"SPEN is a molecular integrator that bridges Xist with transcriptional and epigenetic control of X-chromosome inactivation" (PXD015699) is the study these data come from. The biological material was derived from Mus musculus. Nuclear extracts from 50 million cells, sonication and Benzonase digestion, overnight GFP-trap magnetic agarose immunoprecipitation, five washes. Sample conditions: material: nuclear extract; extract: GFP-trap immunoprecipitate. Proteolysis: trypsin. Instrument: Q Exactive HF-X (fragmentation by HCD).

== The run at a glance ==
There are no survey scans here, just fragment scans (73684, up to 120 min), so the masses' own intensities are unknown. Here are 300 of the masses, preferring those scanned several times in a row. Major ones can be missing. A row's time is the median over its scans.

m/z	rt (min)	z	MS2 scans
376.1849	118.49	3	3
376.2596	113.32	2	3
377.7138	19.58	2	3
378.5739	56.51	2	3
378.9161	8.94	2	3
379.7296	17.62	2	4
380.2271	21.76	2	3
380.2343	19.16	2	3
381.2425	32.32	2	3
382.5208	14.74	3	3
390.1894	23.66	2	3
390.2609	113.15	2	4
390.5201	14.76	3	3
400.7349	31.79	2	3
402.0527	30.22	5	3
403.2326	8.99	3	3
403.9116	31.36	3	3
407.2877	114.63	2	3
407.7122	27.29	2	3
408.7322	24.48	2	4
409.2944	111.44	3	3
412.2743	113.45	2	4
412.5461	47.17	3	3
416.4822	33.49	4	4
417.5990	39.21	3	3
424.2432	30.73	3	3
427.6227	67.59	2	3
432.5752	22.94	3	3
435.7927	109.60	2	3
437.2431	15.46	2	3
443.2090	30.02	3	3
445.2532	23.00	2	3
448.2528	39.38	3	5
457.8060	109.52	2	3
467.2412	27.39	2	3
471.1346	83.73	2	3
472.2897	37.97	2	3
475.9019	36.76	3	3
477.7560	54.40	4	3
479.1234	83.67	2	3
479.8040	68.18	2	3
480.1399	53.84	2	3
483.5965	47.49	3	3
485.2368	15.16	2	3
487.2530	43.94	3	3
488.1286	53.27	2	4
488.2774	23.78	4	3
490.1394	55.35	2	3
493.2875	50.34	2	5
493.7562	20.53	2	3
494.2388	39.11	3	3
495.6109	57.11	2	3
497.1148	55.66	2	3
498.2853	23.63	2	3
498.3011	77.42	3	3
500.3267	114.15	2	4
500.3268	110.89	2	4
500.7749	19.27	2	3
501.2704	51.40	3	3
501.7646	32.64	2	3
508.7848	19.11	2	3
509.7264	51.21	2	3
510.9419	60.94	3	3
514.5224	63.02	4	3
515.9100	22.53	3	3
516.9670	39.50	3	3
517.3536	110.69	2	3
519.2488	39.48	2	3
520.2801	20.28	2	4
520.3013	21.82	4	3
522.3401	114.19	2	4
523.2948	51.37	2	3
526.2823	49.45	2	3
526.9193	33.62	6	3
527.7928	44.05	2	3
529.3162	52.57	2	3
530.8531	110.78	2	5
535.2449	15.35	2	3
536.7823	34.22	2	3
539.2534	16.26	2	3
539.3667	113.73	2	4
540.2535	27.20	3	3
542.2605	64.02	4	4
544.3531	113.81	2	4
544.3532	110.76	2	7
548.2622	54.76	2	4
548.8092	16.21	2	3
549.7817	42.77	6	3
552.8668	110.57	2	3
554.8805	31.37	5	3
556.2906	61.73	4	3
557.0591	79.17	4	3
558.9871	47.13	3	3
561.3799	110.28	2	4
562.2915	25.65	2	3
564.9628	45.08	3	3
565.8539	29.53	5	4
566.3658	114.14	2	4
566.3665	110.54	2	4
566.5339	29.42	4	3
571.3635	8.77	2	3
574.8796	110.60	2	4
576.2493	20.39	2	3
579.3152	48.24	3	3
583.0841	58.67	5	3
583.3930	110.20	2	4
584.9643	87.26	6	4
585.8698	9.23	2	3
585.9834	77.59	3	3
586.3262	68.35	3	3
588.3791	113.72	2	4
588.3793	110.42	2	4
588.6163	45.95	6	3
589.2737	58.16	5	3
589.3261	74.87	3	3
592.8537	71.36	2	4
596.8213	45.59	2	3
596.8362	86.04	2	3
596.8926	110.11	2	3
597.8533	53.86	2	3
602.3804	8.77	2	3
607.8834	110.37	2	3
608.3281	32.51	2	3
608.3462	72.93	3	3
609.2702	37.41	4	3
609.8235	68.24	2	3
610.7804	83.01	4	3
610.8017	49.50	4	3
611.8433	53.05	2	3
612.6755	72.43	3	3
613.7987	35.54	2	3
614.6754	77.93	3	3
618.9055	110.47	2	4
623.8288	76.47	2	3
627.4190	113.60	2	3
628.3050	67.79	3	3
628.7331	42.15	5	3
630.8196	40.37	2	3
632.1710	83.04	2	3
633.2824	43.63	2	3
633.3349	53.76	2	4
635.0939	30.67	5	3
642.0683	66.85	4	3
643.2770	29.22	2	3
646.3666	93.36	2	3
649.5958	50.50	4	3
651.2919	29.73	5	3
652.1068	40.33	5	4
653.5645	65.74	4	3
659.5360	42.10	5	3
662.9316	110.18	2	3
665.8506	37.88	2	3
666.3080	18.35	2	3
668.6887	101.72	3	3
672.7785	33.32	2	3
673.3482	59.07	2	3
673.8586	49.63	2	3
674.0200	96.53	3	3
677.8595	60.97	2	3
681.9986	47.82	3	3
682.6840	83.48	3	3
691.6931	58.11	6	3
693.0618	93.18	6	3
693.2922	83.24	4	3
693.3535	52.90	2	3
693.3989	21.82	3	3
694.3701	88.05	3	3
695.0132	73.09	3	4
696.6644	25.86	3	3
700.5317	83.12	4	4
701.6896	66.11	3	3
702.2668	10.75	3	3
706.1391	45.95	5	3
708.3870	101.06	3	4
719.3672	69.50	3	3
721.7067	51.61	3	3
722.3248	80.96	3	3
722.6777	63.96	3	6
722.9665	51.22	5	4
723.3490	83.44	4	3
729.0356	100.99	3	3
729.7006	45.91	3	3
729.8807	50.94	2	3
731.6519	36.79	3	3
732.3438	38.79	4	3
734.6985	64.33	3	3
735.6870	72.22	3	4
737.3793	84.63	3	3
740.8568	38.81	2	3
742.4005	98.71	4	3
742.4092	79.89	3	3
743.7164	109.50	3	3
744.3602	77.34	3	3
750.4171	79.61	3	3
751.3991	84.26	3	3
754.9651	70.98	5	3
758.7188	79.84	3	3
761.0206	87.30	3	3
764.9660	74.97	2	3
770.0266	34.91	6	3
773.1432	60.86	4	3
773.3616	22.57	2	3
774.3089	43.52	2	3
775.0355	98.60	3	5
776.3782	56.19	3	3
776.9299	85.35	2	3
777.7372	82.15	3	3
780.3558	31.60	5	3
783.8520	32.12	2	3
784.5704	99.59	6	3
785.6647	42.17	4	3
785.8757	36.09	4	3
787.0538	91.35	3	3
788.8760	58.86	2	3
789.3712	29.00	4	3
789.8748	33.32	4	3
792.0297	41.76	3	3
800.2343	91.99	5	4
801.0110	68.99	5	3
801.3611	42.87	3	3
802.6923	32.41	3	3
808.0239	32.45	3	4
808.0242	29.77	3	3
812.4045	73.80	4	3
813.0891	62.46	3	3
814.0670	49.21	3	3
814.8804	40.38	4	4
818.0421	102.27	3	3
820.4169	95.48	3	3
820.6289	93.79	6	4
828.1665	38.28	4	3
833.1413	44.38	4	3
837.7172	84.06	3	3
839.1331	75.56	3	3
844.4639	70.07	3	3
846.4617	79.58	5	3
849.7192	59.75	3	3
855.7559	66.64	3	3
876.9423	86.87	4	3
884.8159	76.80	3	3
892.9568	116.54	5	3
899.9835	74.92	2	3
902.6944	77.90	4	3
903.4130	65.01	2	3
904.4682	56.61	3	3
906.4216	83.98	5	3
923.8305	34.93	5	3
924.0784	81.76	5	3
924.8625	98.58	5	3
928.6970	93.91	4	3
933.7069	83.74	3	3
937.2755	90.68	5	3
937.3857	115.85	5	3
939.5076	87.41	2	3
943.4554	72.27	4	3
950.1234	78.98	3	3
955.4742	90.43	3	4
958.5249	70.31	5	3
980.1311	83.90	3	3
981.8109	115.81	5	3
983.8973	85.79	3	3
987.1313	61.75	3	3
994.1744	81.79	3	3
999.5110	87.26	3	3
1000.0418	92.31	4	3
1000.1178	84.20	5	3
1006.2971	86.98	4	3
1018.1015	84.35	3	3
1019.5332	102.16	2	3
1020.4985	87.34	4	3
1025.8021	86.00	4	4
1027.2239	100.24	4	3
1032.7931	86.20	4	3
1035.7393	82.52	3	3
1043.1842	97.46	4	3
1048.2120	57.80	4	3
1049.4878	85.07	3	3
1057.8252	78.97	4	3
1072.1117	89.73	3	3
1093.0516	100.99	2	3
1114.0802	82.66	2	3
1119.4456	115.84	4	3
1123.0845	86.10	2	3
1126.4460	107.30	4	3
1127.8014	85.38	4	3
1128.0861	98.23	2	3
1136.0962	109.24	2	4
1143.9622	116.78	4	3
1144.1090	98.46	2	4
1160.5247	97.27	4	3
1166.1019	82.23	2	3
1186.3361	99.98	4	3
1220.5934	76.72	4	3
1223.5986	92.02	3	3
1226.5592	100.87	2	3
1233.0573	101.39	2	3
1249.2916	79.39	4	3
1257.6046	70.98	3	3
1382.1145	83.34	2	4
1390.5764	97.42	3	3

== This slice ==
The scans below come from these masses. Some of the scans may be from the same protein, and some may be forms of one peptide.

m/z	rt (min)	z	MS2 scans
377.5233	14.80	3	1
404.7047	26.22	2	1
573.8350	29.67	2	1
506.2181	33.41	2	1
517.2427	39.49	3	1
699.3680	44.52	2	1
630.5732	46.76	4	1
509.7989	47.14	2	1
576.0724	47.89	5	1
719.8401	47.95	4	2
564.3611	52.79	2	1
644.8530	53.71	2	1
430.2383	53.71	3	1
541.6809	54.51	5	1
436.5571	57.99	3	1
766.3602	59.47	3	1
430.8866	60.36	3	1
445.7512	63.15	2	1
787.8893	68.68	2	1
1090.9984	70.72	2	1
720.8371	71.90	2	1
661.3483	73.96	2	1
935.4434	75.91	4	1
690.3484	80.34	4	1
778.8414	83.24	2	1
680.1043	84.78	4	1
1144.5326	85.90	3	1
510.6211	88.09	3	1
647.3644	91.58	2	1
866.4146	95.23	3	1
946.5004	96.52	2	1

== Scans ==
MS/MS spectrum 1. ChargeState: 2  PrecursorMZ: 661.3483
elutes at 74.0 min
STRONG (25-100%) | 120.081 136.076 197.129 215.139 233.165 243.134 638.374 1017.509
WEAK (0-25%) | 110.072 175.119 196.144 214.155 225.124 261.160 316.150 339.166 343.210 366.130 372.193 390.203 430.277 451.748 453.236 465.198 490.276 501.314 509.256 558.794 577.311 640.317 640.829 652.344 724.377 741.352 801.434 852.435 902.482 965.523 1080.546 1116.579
Labelled peaks: y(1) +R 175.119, y(3) +AP 343.210, y(4) +F 490.276, y(5) +S 577.311, y(6) +F 724.377, y(7) +Q 852.435, y(8) +L 965.523, y(9) +D 1080.546, b(2)-17 225.124, b(3)-18 339.166, b(4)-17 453.236, a(2) 214.155, precursor-18^2 652.344, immonium F 120.081
Ranking:
1. QIDLQFSFAPR	0.99
Protein: E3 ubiquitin-protein ligase ZNF598 (Znf598, Q80YR4)
Likely also present: ELFISDYVDTYHAAALR, 3+, precursor 662.00. Ions: b(2) 243.134, b(3) 390.203, y(4) 430.277, y(5) 501.314, y(6) 638.374, y(7) 801.434, y(8) 902.482, y(9) 1017.509, y(10) 1116.579

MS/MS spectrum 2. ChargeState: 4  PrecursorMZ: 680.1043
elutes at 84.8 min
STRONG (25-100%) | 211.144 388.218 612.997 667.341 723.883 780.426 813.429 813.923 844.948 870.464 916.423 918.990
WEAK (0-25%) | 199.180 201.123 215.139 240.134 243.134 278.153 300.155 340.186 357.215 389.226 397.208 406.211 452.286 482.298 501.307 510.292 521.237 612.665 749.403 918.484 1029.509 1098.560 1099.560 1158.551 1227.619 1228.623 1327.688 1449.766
Labelled peaks: y(2) +MK 278.153, y(3) +Q 406.211, y(4) +D 521.237, y(11)^2 667.341, y(12)^2 +L 723.883, y(13)^2 +L 780.426, y(14)^2 +E 844.948, b(3) +EKV 357.215, b(8) 916.423, b(9) +L 1029.509, b(10) +E 1158.551, b(13)^2 +LLL 749.403, b(2)-18 240.134, b(3)-17 340.186, b(4)-18 452.286
Ranking:
1. EKVISDEDLELLLDRSDLIDQMK	0.90
Protein: Lymphocyte-specific helicase (Hells, Q60848)

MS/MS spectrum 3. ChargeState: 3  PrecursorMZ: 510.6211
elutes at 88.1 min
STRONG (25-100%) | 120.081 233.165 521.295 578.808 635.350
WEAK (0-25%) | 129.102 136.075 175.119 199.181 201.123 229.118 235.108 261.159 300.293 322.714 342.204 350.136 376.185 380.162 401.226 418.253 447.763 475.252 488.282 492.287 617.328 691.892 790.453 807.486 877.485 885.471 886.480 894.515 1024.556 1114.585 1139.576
Labelled peaks: y(1) +R 175.119, y(3) +SR 418.253, y(5)^2 +LL 322.714, y(6) +Y 807.486, y(7) +S 894.515, y(7)^2 447.763, y(8)^2 +F 521.295, y(9)^2 +D 578.808, y(10)^2 +I 635.350, y(11)^2 +L 691.892, b(2) +FL 261.159, y(3)-17 401.226, y(6)-17 790.453, y(7)-17 877.485, y(8)-17 1024.556, y(9)-17 1139.576, a(2) 233.165, int LS 201.123, int ID 229.118, int FS 235.108, int LID 342.204, int DFS 350.136, int IDF 376.185, immonium F 120.081, immonium Y 136.075
Ranking:
1. FLIDFSYLLSRR	0.99
Protein: Histone acetyltransferase KAT6B (Kat6b, Q8BRB7)

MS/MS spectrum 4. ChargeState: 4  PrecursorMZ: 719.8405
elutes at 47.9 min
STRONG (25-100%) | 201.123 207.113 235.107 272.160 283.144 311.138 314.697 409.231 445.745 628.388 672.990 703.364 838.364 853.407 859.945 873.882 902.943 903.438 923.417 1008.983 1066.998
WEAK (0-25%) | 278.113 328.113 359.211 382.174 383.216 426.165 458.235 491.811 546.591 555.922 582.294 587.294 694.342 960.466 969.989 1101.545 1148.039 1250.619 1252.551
Labelled peaks: y(3) +PHR 409.231, y(6)^2 +PMK 383.216, y(11) 1250.619, y(12)^2 +H 694.342, y(15)^2 +GNF 853.407, y(16)^2 +V 902.943, y(17)^2 +D 960.466, y(18)^2 +P 1008.983, y(18)^3 672.990, y(20)^2 +YD 1148.039, b(2) +TV 201.123, b(3) +A 272.160, b(5) +YF 582.294, int DPD 328.113, int AYF 382.174, int FYD 426.165, y(16)^2 M+1 903.438
Ranking:
1. TVAYFYDPDVGNFHYGAGHPMKPHR	0.90
Protein: Histone deacetylase 3 (Hdac3, O88895)

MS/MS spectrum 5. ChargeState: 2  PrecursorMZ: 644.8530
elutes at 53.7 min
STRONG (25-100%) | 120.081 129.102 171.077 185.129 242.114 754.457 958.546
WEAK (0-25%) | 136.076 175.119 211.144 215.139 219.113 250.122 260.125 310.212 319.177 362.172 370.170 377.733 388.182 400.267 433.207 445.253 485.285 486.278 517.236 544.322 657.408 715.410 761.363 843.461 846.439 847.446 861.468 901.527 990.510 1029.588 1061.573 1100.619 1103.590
Labelled peaks: y(1) +R 175.119, y(4) +AAQ 445.253, y(5) +V 544.322, y(6) +L 657.408, y(7) +P 754.457, y(7)^2 377.733, y(8) +F 901.527, y(9) +G 958.546, y(10) +A 1029.588, y(11) +A 1100.619, b(3) +TSA 260.125, b(5) +AG 388.182, b(2)-18 171.077, b(3)-18 242.114, b(5)-18 370.170, b(6)-18 517.236, int PL 211.144, int PLV 310.212, immonium F 120.081
Ranking:
1. TSAAGFPLVAAQR	0.99
Protein: Zinc finger CCCH-type antiviral protein 1 (Zc3hav1, Q3UPF5)

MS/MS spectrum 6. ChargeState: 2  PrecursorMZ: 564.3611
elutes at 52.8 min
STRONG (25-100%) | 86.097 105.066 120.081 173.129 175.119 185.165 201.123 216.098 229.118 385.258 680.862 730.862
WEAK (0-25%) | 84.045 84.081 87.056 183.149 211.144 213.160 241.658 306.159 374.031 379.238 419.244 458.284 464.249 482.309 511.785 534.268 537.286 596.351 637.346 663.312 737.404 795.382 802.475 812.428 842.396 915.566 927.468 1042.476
Labelled peaks: no ion series assigned
Ranking: unknown

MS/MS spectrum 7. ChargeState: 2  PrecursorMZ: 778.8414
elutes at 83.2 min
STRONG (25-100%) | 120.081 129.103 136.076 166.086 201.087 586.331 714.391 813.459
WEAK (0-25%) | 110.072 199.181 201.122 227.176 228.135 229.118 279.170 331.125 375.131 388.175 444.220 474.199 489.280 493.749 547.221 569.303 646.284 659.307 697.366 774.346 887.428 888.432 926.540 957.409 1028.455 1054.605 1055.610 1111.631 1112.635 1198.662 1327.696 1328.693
Labelled peaks: y(1) +F 166.086, y(2) +L 279.170, b(2) +IL 227.176, b(9)-18 957.409, b(10)-18 1028.455, a(2) 199.181, int ENS 331.125, immonium F 120.081
Ranking:
1. ILENSEDSSAECLF	0.60
Protein: Lymphocyte-specific helicase (Hells, Q60848), if the peptide is right

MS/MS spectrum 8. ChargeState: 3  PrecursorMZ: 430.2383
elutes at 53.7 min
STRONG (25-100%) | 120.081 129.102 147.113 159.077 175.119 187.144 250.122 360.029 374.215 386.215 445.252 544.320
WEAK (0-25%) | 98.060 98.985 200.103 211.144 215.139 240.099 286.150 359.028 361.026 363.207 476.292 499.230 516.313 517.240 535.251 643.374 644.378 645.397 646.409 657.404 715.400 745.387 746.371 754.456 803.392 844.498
Same neutral mass as scan 5, in a different charge state and at about the same time. The peaks in common include scan 5's y(1), y(4), y(5), y(6) and y(7).
Labelled peaks: y(1) +R 175.119, y(3) +AQ 374.215, y(4) +A 445.252, y(5) +V 544.320, y(6) +L 657.404, y(7) +P 754.456, b(6) 535.251, b(8) +PL 745.387, y(2)-17 286.150, b(6)-18 517.240, int SA 159.077, int AQ 200.103, int PL 211.144, immonium F 120.081
Ranking:
1. TSAAGFPLVAAQR	0.99
Protein: Zinc finger CCCH-type antiviral protein 1 (Zc3hav1, Q3UPF5)

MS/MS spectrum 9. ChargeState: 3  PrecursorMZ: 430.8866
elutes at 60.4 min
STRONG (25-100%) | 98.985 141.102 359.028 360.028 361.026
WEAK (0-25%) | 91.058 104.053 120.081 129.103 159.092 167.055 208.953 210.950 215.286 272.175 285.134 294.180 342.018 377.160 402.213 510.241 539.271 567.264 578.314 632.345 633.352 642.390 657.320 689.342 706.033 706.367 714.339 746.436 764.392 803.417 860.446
Labelled peaks: y(2) +FK 294.180, y(4) +FH 578.314, y(5) +Q 706.367, y(6) +P 803.417, y(6)^2 402.213, y(7) +G 860.446, y(1)-18 129.103, y(5)-17 689.342, a(2) 272.175, immonium M 104.053, immonium F 120.081, immonium W 159.092
Ranking:
1. LWMGPQFHFK	0.99
Protein: BCAS3 microtubule associated cell migration factor (Bcas3, Q8CCN5)

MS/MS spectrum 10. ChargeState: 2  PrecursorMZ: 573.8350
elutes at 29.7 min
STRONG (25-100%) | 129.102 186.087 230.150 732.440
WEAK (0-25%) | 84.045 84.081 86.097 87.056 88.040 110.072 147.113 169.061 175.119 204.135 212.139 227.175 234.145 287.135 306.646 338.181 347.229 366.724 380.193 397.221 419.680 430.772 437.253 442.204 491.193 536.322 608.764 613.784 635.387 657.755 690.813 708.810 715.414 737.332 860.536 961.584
Labelled peaks: y(1) +R 175.119, y(2) +Y 338.181, y(3) +V 437.253, y(4) +V 536.322, y(5) +V 635.387, y(6) +P 732.440, y(6)^2 366.724, y(7) +K 860.536, y(7)^2 430.772, y(8) +T 961.584, b(2) +GQ 186.087, b(3) +T 287.135, y(6)-17 715.414, b(2)-17 169.061, b(4)-18 397.221, int TK-18 212.139, int TK 230.150, immonium Q-17 84.045, immonium K-17 84.081
Ranking:
1. GQTKPVVVYR	0.99
Protein: Lymphocyte-specific helicase (Hells, Q60848)

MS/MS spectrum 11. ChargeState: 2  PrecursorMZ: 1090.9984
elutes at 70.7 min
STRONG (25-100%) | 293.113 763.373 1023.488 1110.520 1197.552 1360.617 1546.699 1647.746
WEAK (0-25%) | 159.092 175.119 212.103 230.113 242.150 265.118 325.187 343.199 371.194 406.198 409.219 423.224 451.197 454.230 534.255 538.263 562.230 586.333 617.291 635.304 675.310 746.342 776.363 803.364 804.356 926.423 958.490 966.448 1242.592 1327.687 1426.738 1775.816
Labelled peaks: y(1) +R 175.119, y(3) +YA 409.219, y(4) +E 538.263, y(6) +PQ 763.373, y(8) +PY 1023.488, y(9) +S 1110.520, y(10) +S 1197.552, y(11) +Y 1360.617, y(12) +W 1546.699, y(13) +T 1647.746, y(14) +Q 1775.816, b(2) +YE 293.113, b(3) +I 406.198, b(4) +Q 534.255, b(5) +T 635.304, y(6)-17 746.342, b(5)-18 617.291, b(6)-17 804.356, a(2) 265.118, int QT-18 212.103, int QT 230.113, int IQ 242.150, int IQT-18 325.187, int IQT 343.199, int EIQ 371.194, int TWY 451.197, immonium W 159.092
Ranking:
1. YEIQTWYSSPYPQEYAR	0.99
Protein: Histone acetyltransferase KAT6B (Kat6b, Q8BRB7)

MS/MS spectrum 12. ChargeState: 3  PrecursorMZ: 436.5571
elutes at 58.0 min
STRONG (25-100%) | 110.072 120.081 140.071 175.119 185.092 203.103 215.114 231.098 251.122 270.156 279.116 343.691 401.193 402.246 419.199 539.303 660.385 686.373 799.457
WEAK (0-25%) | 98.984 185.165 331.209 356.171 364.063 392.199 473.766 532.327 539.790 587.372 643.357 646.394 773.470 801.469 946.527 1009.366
Labelled peaks: y(1) +R 175.119, y(3) +VG 331.209, y(4) +A 402.246, y(5) +H 539.303, y(5)^2 270.156, y(6) +F 686.373, y(6)^2 343.691, y(7) +L 799.457, y(8) +F 946.527, y(8)^2 473.766, b(2) +TE 231.098, y(2)-17 215.114, a(2) 203.103, int MF-28 251.122, int MF 279.116, int FHA 356.171, int MFL 392.199, immonium H 110.072, immonium F 120.081
Ranking:
1. TEMFLFHAVGR	0.99
Protein: Zinc finger CCCH-type antiviral protein 1 (Zc3hav1, Q3UPF5)

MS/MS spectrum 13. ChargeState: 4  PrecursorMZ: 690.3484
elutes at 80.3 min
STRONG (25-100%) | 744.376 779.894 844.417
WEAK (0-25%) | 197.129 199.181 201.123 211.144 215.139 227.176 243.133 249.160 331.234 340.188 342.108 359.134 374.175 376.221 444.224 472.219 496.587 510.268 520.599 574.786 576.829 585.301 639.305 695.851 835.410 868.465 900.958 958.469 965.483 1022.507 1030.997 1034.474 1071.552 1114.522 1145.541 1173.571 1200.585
Labelled peaks: y(8)^2 510.268, y(9)^2 +E 574.786, y(10)^2 +E 639.305, y(11)^2 +L 695.851, y(12)^2 +P 744.376, y(12)^3 496.587, y(13)^2 +A 779.894, y(14)^2 +E 844.417, y(15)^2 +L 900.958, y(16)^2 +E 965.483, y(17)^2 +M 1030.997, y(20)^2 +GDI 1173.571, b(2) +LL 227.176, b(5) +WGD 585.301, b(8) +IME 958.469, b(9) +L 1071.552, y(14)-18^2 835.410, a(2) 199.181, int PL 211.144, int EL-28 215.139, int EL 243.133, int PLE 340.188, int WGD 359.134, int IME 374.175, int LWGD 472.219
Ranking:
1. LLWGDIMELEAPLEESESQRKER	0.99
Protein: ATP-dependent RNA helicase DDX50 (Ddx50, Q99MJ9)

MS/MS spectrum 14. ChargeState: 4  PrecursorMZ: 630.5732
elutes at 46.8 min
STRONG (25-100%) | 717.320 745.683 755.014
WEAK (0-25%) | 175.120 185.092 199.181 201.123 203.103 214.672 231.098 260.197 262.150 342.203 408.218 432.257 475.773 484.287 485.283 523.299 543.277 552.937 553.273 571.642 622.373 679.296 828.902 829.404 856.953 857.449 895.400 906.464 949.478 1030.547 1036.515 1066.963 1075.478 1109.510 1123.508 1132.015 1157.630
Labelled peaks: no ion series assigned
Ranking: unidentified

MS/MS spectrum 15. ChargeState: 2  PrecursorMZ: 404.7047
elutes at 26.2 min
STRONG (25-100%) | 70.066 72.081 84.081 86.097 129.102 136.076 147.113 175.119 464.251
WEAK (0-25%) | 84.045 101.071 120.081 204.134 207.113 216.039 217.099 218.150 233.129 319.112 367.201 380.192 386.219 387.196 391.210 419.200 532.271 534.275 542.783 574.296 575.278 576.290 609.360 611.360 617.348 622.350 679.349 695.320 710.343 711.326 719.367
Labelled peaks: y(1) +K 147.113, y(2) +G 204.134, y(3) +Y 367.201, y(4) +P 464.251, y(6) +CQ 695.320, b(2) +LC 217.099, y(1)-18 129.102, y(5)-17 575.278, immonium P 70.066, immonium Q-17 84.045, immonium K-17 84.081, immonium L/I 86.097, immonium Q 101.071, immonium Y 136.076
Ranking:
1. LCQPYGK	0.99
Protein: RNA-binding motif, single-stranded-interacting protein 1 (Rbms1, Q91W59) (or a close relative)

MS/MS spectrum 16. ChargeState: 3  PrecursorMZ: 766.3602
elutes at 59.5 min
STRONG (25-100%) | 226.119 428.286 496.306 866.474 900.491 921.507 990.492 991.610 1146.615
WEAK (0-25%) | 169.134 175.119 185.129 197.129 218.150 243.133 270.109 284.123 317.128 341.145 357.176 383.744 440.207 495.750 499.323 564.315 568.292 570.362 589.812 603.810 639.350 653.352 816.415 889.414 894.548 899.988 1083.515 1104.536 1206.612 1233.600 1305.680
Labelled peaks: y(2) +AK 218.150, y(9) 921.507, y(11) +PQ 1146.615, y(16)^2 816.415, y(21)^2 1083.515, b(3) +MGQ 317.128
Ranking:
1. MGQSDFGAGHYPQPSATFSLAK	0.90
Protein: Histone acetyltransferase KAT6B (Kat6b, Q8BRB7)
Likely also present: APADLGKGGVPGDAVPGAPVAAPLAK, 3+, precursor 766.09. Ions: y(4) 428.286, y(5) 499.323, y(6) 570.362, b(10) 866.474, b(14) 1206.612, b(15) 1305.680

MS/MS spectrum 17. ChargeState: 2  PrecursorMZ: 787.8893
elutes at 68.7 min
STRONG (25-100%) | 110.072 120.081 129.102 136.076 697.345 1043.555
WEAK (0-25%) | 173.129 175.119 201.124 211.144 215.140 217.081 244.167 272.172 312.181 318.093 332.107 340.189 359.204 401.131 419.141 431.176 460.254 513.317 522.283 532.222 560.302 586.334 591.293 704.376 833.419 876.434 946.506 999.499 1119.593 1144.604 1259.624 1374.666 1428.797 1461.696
Labelled peaks: y(1) +R 175.119, y(2) +P 272.172, y(3) +S 359.204, y(4) +T 460.254, y(5) +M 591.293, y(6) +I 704.376, y(7) +E 833.419, y(8) +L 946.506, y(9) +P 1043.555, y(9)^2 522.283, y(10) +T 1144.604, y(11) +D 1259.624, y(12) +D 1374.666, y(13) +S 1461.696, b(2) +IS 201.124, b(4) +DD 431.176, b(5) +T 532.222, a(2) 173.129, int PL 211.144, int DT 217.081, int SDD 318.093, int DDT 332.107, int PLE 340.189, int SDDT 419.141
Ranking:
1. ISDDTPLEIMTSPR	0.99
Protein: BCAS3 microtubule associated cell migration factor (Bcas3, Q8CCN5)

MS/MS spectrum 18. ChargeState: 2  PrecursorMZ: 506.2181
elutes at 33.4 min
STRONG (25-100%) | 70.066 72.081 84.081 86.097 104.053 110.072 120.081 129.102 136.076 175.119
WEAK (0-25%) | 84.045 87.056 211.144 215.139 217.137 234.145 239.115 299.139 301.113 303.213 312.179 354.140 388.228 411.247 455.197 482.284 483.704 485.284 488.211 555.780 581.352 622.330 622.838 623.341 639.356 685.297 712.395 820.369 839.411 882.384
Labelled peaks: no ion series assigned
Ranking: none found

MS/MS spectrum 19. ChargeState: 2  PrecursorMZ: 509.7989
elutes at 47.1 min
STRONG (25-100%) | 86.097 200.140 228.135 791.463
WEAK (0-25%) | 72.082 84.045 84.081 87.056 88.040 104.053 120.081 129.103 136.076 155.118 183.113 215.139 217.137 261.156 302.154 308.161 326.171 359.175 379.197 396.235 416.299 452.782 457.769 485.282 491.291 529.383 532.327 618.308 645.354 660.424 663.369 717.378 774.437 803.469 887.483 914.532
Labelled peaks: y(3) +LRK 416.299, y(4) +L 529.383, y(5) +M 660.424, y(6) +M 791.463, y(6)^2 396.235, y(7)^2 +I 452.782, b(2) +NI 228.135, b(3) +M 359.175, y(1)-18 129.103, y(6)-17 774.437, a(1) 87.056, a(2) 200.140, immonium K-17 84.081, immonium L/I 86.097, immonium M 104.053
Ranking:
1. NIMMLLRK	0.99
Protein: Lymphocyte-specific helicase (Hells, Q60848)

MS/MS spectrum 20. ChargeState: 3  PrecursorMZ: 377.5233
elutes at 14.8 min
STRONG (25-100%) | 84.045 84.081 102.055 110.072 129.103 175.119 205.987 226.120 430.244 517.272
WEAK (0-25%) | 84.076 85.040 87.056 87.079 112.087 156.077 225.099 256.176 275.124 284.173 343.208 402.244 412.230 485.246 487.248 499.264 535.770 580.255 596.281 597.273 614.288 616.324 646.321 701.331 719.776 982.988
Labelled peaks: y(2) +HK 284.173, y(4) +NS 485.246, y(5) +E 614.288, b(2) +RV 256.176, b(3) +S 343.208, b(4) +S 430.244, b(5) +S 517.272, b(6) +E 646.321, y(1)-18 129.103, y(5)-18 596.281, b(4)-18 412.230, b(5)-18 499.264, a(4) 402.244, int SH 225.099, immonium E-18 84.045, immonium K-17 84.081, immonium N 87.056, immonium E 102.055, immonium H 110.072, immonium R-17 112.087
Ranking:
1. RVSSSENSHK	0.99
Protein: ATP-dependent RNA helicase DDX50 (Ddx50, Q99MJ9)

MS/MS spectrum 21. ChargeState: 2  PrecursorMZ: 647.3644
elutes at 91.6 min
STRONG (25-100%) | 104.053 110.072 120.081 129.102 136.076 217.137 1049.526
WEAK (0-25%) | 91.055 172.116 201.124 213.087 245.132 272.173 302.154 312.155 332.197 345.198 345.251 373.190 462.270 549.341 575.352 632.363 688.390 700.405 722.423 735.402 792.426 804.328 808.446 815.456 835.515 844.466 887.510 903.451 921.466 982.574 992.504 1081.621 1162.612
Labelled peaks: y(4) 462.270, y(5) +L 575.352, y(6) +F 722.423, y(7) +L 835.515, y(8) +F 982.574, y(9) +V 1081.621, b(2) +PD 213.087, b(3) +V 312.155, immonium F 120.081
Ranking:
1. PDVFLFLVSTR	0.90
Protein: Lymphocyte-specific helicase (Hells, Q60848)

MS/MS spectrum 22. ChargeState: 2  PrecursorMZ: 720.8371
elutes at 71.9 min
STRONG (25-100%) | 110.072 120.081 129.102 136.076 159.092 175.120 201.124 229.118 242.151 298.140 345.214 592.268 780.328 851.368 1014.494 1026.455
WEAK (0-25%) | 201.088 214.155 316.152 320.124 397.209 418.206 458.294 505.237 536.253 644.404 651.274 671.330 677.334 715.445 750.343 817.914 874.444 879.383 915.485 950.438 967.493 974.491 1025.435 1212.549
Labelled peaks: y(5) 536.253, y(6) +D 651.274, y(7) +V 750.343, y(8) +E 879.383, y(9) +F 1026.455, y(11) +SV 1212.549, b(2) +DL 229.118, b(3) +S 316.152, y(1)-18 129.102, b(3)-18 298.140, b(4)-18 397.209, a(2) 201.124, immonium F 120.081
Ranking:
1. DLSVFEVDGNMSK	0.99
Protein: Histone acetyltransferase KAT6B (Kat6b, Q8BRB7)

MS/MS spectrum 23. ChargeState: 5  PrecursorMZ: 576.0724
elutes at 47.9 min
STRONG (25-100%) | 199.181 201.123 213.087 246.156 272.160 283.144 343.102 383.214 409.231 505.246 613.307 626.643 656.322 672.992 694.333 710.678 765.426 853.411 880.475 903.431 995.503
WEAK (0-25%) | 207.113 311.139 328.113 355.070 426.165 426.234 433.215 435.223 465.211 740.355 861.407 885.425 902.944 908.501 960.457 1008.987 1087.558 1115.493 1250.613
Same neutral mass as scan 4, in a different charge state and at about the same time. The peaks in common include that scan's y(3), y(6)^2, y(11), y(15)^2, y(16)^2, y(17)^2, y(18)^2 and y(18)^3.
Labelled peaks: y(3) +PHR 409.231, y(6) +PMK 765.426, y(6)^2 383.214, y(10) 1087.558, y(11) +Y 1250.613, y(15)^2 853.411, y(16)^2 +V 902.944, y(17)^2 +D 960.457, y(18)^2 +P 1008.987, y(18)^3 672.992, b(2) +TV 201.123, b(3) +A 272.160, b(4) +Y 435.223, int DPD 328.113, int FYD 426.165
Ranking:
1. TVAYFYDPDVGNFHYGAGHPMKPHR	0.99
Protein: Histone deacetylase 3 (Hdac3, O88895)

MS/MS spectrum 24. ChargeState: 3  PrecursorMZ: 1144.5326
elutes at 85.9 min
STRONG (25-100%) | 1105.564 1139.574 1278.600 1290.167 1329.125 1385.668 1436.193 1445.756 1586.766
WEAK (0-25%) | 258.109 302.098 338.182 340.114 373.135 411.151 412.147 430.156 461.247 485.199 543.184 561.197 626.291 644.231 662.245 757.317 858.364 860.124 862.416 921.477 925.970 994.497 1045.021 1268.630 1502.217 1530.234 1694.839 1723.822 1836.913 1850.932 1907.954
Labelled peaks: y(4) 461.247, y(8) 921.477, y(10) +PS 1105.564, y(11) +Y 1268.630, y(14) +NGF 1586.766, y(15) +H 1723.822, y(15)^2 862.416, y(16) +L 1836.913, y(17) +A 1907.954, y(21)^2 1139.574, y(23)^2 +YD 1278.600, y(24)^2 +T 1329.125, y(25)^2 +L 1385.668, y(26)^2 +T 1436.193, y(28)^2 +GM 1530.234, b(3) +DGE 302.098, b(4) +A 373.135, b(5) +G 430.156, b(6) +M 561.197, b(7) +T 662.245, b(5)-18 412.147, b(6)-18 543.184, b(7)-18 644.231, b(8)-18 757.317, b(9)-18 858.364, int GEA 258.109
Ranking:
1. DGEAGMTLTYDPTTAALHNGFYPSPYSIATNR	0.99
Protein: RNA-binding motif, single-stranded-interacting protein 1 (Rbms1, Q91W59)

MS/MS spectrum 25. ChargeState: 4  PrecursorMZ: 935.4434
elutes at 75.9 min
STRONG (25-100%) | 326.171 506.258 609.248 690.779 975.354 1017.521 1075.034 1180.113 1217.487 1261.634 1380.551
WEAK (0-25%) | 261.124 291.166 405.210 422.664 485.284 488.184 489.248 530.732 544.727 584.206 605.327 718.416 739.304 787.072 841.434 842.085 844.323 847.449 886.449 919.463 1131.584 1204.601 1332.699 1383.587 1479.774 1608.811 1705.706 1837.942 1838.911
Labelled peaks: no ion series assigned
Ranking: unassigned

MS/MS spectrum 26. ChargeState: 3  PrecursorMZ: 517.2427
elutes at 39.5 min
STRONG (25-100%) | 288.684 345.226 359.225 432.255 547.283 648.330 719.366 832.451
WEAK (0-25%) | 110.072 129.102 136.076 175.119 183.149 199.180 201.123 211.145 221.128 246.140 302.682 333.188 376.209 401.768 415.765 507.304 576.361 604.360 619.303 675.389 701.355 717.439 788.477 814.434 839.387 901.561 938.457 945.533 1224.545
Labelled peaks: y(1) +R 175.119, y(3) +EK 432.255, y(6) +DEY 839.387, y(7) +V 938.457, y(10) +NGD 1224.545, a(2) 201.123, immonium Y 136.076
Ranking:
1. DLPNGDVDEYEKR	0.90
Protein: ATP-dependent RNA helicase DDX50 (Ddx50, Q99MJ9)
Likely also present: HGKAPILIATDVASR, 3+, precursor 516.97. Ions: y(3) 333.188, y(5) 547.283, y(6) 648.330, b(7) 717.439, y(7) 719.366, y(8) 832.451, b(9) 901.561, y(9) 945.533

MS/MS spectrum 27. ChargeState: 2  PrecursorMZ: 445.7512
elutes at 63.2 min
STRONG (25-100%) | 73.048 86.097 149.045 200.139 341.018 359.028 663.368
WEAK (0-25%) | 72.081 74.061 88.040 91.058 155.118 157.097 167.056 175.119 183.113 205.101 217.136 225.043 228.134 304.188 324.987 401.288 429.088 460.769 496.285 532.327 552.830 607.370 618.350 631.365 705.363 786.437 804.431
Relative to scan 19, the neutral mass is about 128.10 Da lighter. Shared peaks include scan 19's b(2). Moved by the same mass: that scan's y(4) to 401.288 (y(3) here), y(5) to 532.327 (y(4) here), y(6) to 663.368 (y(5) here).
Labelled peaks: y(1) +R 175.119, y(3) +LL 401.288, y(4) +M 532.327, y(5) +M 663.368, b(2) +NI 228.134, a(2) 200.139, immonium L/I 86.097
Ranking:
1. NIMMLLR	0.95
Protein: Lymphocyte-specific helicase (Hells, Q60848)

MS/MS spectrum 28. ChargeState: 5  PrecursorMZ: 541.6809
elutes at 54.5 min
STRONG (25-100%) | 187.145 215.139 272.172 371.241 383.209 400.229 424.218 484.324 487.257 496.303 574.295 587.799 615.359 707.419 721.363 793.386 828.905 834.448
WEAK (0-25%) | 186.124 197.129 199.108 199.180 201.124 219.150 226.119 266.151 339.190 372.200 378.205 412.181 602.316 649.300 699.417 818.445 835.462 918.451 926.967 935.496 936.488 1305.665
Labelled peaks: y(3) +PQR 400.229, y(4) +S 487.257, y(5) +S 574.295, y(6) +F 721.363, y(7) +L 834.448, y(8) +T 935.496, y(12) 1305.665, b(7)^2 424.218, b(10)^2 +PVM 587.799, b(14)^2 793.386, b(15)^2 +A 828.905, b(17)-18^2 926.967, int LT-28 187.145, int PV 197.129, int LT 215.139, int QP 226.119, int PQAD 412.181
Ranking:
1. RRGPDHQPVMPQADALTLFSSPQR	0.90
Protein: Zinc finger CCCH-type antiviral protein 1 (Zc3hav1, Q3UPF5)

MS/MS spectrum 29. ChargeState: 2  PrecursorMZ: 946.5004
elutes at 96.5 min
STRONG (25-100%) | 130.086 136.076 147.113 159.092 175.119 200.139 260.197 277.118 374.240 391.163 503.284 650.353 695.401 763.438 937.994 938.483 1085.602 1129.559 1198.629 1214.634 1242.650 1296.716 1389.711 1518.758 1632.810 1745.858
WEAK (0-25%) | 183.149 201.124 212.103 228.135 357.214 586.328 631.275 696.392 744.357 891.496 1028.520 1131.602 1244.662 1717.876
Labelled peaks: y(1) +K 147.113, y(2) +L 260.197, y(3) +N 374.240, y(4) +E 503.284, y(5) +F 650.353, y(6) +I 763.438, y(11)^2 695.401, b(5) 631.275, b(6) +I 744.357, b(8) +RQ 1028.520, b(9) +T 1129.559, b(10) +I 1242.650, b(11) +F 1389.711, b(12) +E 1518.758, b(13) +N 1632.810, b(14) +L 1745.858, y(1)-17 130.086, y(3)-17 357.214, y(9)-17 1131.602, precursor-17^2 937.994, int NL-28 200.139, int NL 228.135, int FE 277.118, int FEN 391.163, immonium Y 136.076
Ranking:
1. [Gln->pyro-Glu]-QYLDQIRQTIFENLK	0.99
Protein: Histone deacetylase 3 (Hdac3, O88895)

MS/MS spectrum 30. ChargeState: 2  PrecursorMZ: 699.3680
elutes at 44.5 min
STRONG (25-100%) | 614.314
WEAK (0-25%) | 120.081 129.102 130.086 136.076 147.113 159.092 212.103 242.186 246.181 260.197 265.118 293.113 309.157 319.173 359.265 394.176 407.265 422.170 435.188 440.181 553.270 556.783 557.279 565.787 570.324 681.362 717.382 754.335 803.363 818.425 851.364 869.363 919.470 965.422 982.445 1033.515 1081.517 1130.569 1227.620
Labelled peaks: y(1) +K 147.113, y(2) +V 246.181, y(3) +L 359.265, y(6) +DQD 717.382, y(7) +T 818.425, y(8) +T 919.470, y(9) +N 1033.515, y(10) +P 1130.569, y(10)^2 565.787, y(11) +P 1227.620, y(11)^2 614.314, b(7) 681.362, y(1)-18 129.102, y(1)-17 130.086, y(10)-18^2 556.783, y(10)-17^2 557.279, int PN 212.103, int PPN 309.157
Ranking:
1. GLPPNTTDQDLVK	0.99
Protein: RNA-binding motif, single-stranded-interacting protein 1 (Rbms1, Q91W59)

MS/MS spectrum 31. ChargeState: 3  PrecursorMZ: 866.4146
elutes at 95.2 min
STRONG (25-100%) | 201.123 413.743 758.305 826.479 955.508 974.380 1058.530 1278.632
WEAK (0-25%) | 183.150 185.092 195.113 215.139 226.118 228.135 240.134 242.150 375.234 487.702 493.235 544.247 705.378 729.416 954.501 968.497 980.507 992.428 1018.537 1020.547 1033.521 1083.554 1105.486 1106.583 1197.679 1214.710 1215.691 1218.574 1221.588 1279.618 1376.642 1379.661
Labelled peaks: y(3) +SLR 375.234, y(7) 729.416, y(8) +P 826.479, y(8)^2 413.743, y(9) +E 955.508, y(10) +C 1058.530, y(11) +Y 1221.588, y(12) +G 1278.632, y(13) +T 1379.661, b(7) 758.305, b(9) +FS 992.428, b(10) +L 1105.486, b(11) +L 1218.574, b(13) +TG 1376.642, b(9)-18^2 487.702, b(10)-18^2 544.247, int PP 195.113, int SL 201.123, int LT 215.139
Ranking:
1. HGGEDYVFSLLTGYCEPPTGVSLR	0.90
Protein: Cytochrome c1, heme protein, mitochondrial (Cyc1, Q9D0M3)

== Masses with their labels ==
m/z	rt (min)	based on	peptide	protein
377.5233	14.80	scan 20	RVSSSENSHK	Ddx50
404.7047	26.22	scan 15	LCQPYGK	Rbms1 (or a close relative)
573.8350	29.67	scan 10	GQTKPVVVYR	Hells
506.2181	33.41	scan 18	unknown	-
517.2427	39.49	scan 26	DLPNGDVDEYEKR	Ddx50
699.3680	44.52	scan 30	GLPPNTTDQDLVK	Rbms1
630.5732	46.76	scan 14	unknown	-
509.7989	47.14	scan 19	NIMMLLRK	Hells
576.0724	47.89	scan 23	TVAYFYDPDVGNFHYGAGHPMKPHR	Hdac3
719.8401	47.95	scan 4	TVAYFYDPDVGNFHYGAGHPMKPHR	Hdac3
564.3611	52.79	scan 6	unknown	-
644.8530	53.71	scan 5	TSAAGFPLVAAQR	Zc3hav1
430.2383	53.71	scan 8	TSAAGFPLVAAQR	Zc3hav1
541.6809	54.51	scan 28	RRGPDHQPVMPQADALTLFSSPQR	Zc3hav1
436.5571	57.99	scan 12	TEMFLFHAVGR	Zc3hav1
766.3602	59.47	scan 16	MGQSDFGAGHYPQPSATFSLAK	Kat6b
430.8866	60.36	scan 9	LWMGPQFHFK	Bcas3
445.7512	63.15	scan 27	NIMMLLR	Hells
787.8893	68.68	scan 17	ISDDTPLEIMTSPR	Bcas3
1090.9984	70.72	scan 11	YEIQTWYSSPYPQEYAR	Kat6b
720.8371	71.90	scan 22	DLSVFEVDGNMSK	Kat6b
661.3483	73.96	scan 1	QIDLQFSFAPR	Znf598
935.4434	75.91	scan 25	unknown	-
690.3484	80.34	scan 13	LLWGDIMELEAPLEESESQRKER	Ddx50
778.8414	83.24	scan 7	ILENSEDSSAECLF (uncertain)	Hells, if the peptide is right
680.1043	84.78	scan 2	EKVISDEDLELLLDRSDLIDQMK	Hells
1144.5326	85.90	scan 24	DGEAGMTLTYDPTTAALHNGFYPSPYSIATNR	Rbms1
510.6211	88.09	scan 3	FLIDFSYLLSRR	Kat6b
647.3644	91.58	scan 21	PDVFLFLVSTR	Hells
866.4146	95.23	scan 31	HGGEDYVFSLLTGYCEPPTGVSLR	Cyc1
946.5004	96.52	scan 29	[Gln->pyro-Glu]-QYLDQIRQTIFENLK	Hdac3

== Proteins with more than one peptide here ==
- Scans 2, 10, 19, 21 and 27: 5 peptides of Lymphocyte-specific helicase (Hells, Q60848). These scans cover residues 545-552, 648-658, 695-704 and 772-794 of its 821 residues. Scan 7 may belong here too.
- Scans 3, 11, 16 and 22: 4 peptides of Histone acetyltransferase KAT6B (Kat6b, Q8BRB7). These scans cover residues 546-562, 604-616, 690-701 and 1597-1618 of its 1872 residues.
- Scans 4, 23 and 29: 2 peptides of Histone deacetylase 3 (Hdac3, O88895). These scans cover residues 4-28 and 353-367 of its 428 residues.
- Scans 5, 8, 12 and 28: 3 peptides of Zinc finger CCCH-type antiviral protein 1 (Zc3hav1, Q3UPF5). These scans cover residues 349-361, 785-808 and 872-882 of its 946 residues.
- Scans 9 and 17: 2 peptides of BCAS3 microtubule associated cell migration factor (Bcas3, Q8CCN5). These scans cover residues 638-651 and 738-747 of its 928 residues.
- Scans 13, 20 and 26: 3 peptides of ATP-dependent RNA helicase DDX50 (Ddx50, Q99MJ9). These scans cover residues 5-27, 94-106 and 109-118 of its 734 residues.
- Scans 15, 24 and 30: 3 peptides of RNA-binding motif, single-stranded-interacting protein 1 (Rbms1, Q91W59). These scans cover residues 68-87 and 247-278 of its 403 residues. 1 of the peptides could also come from a close relative.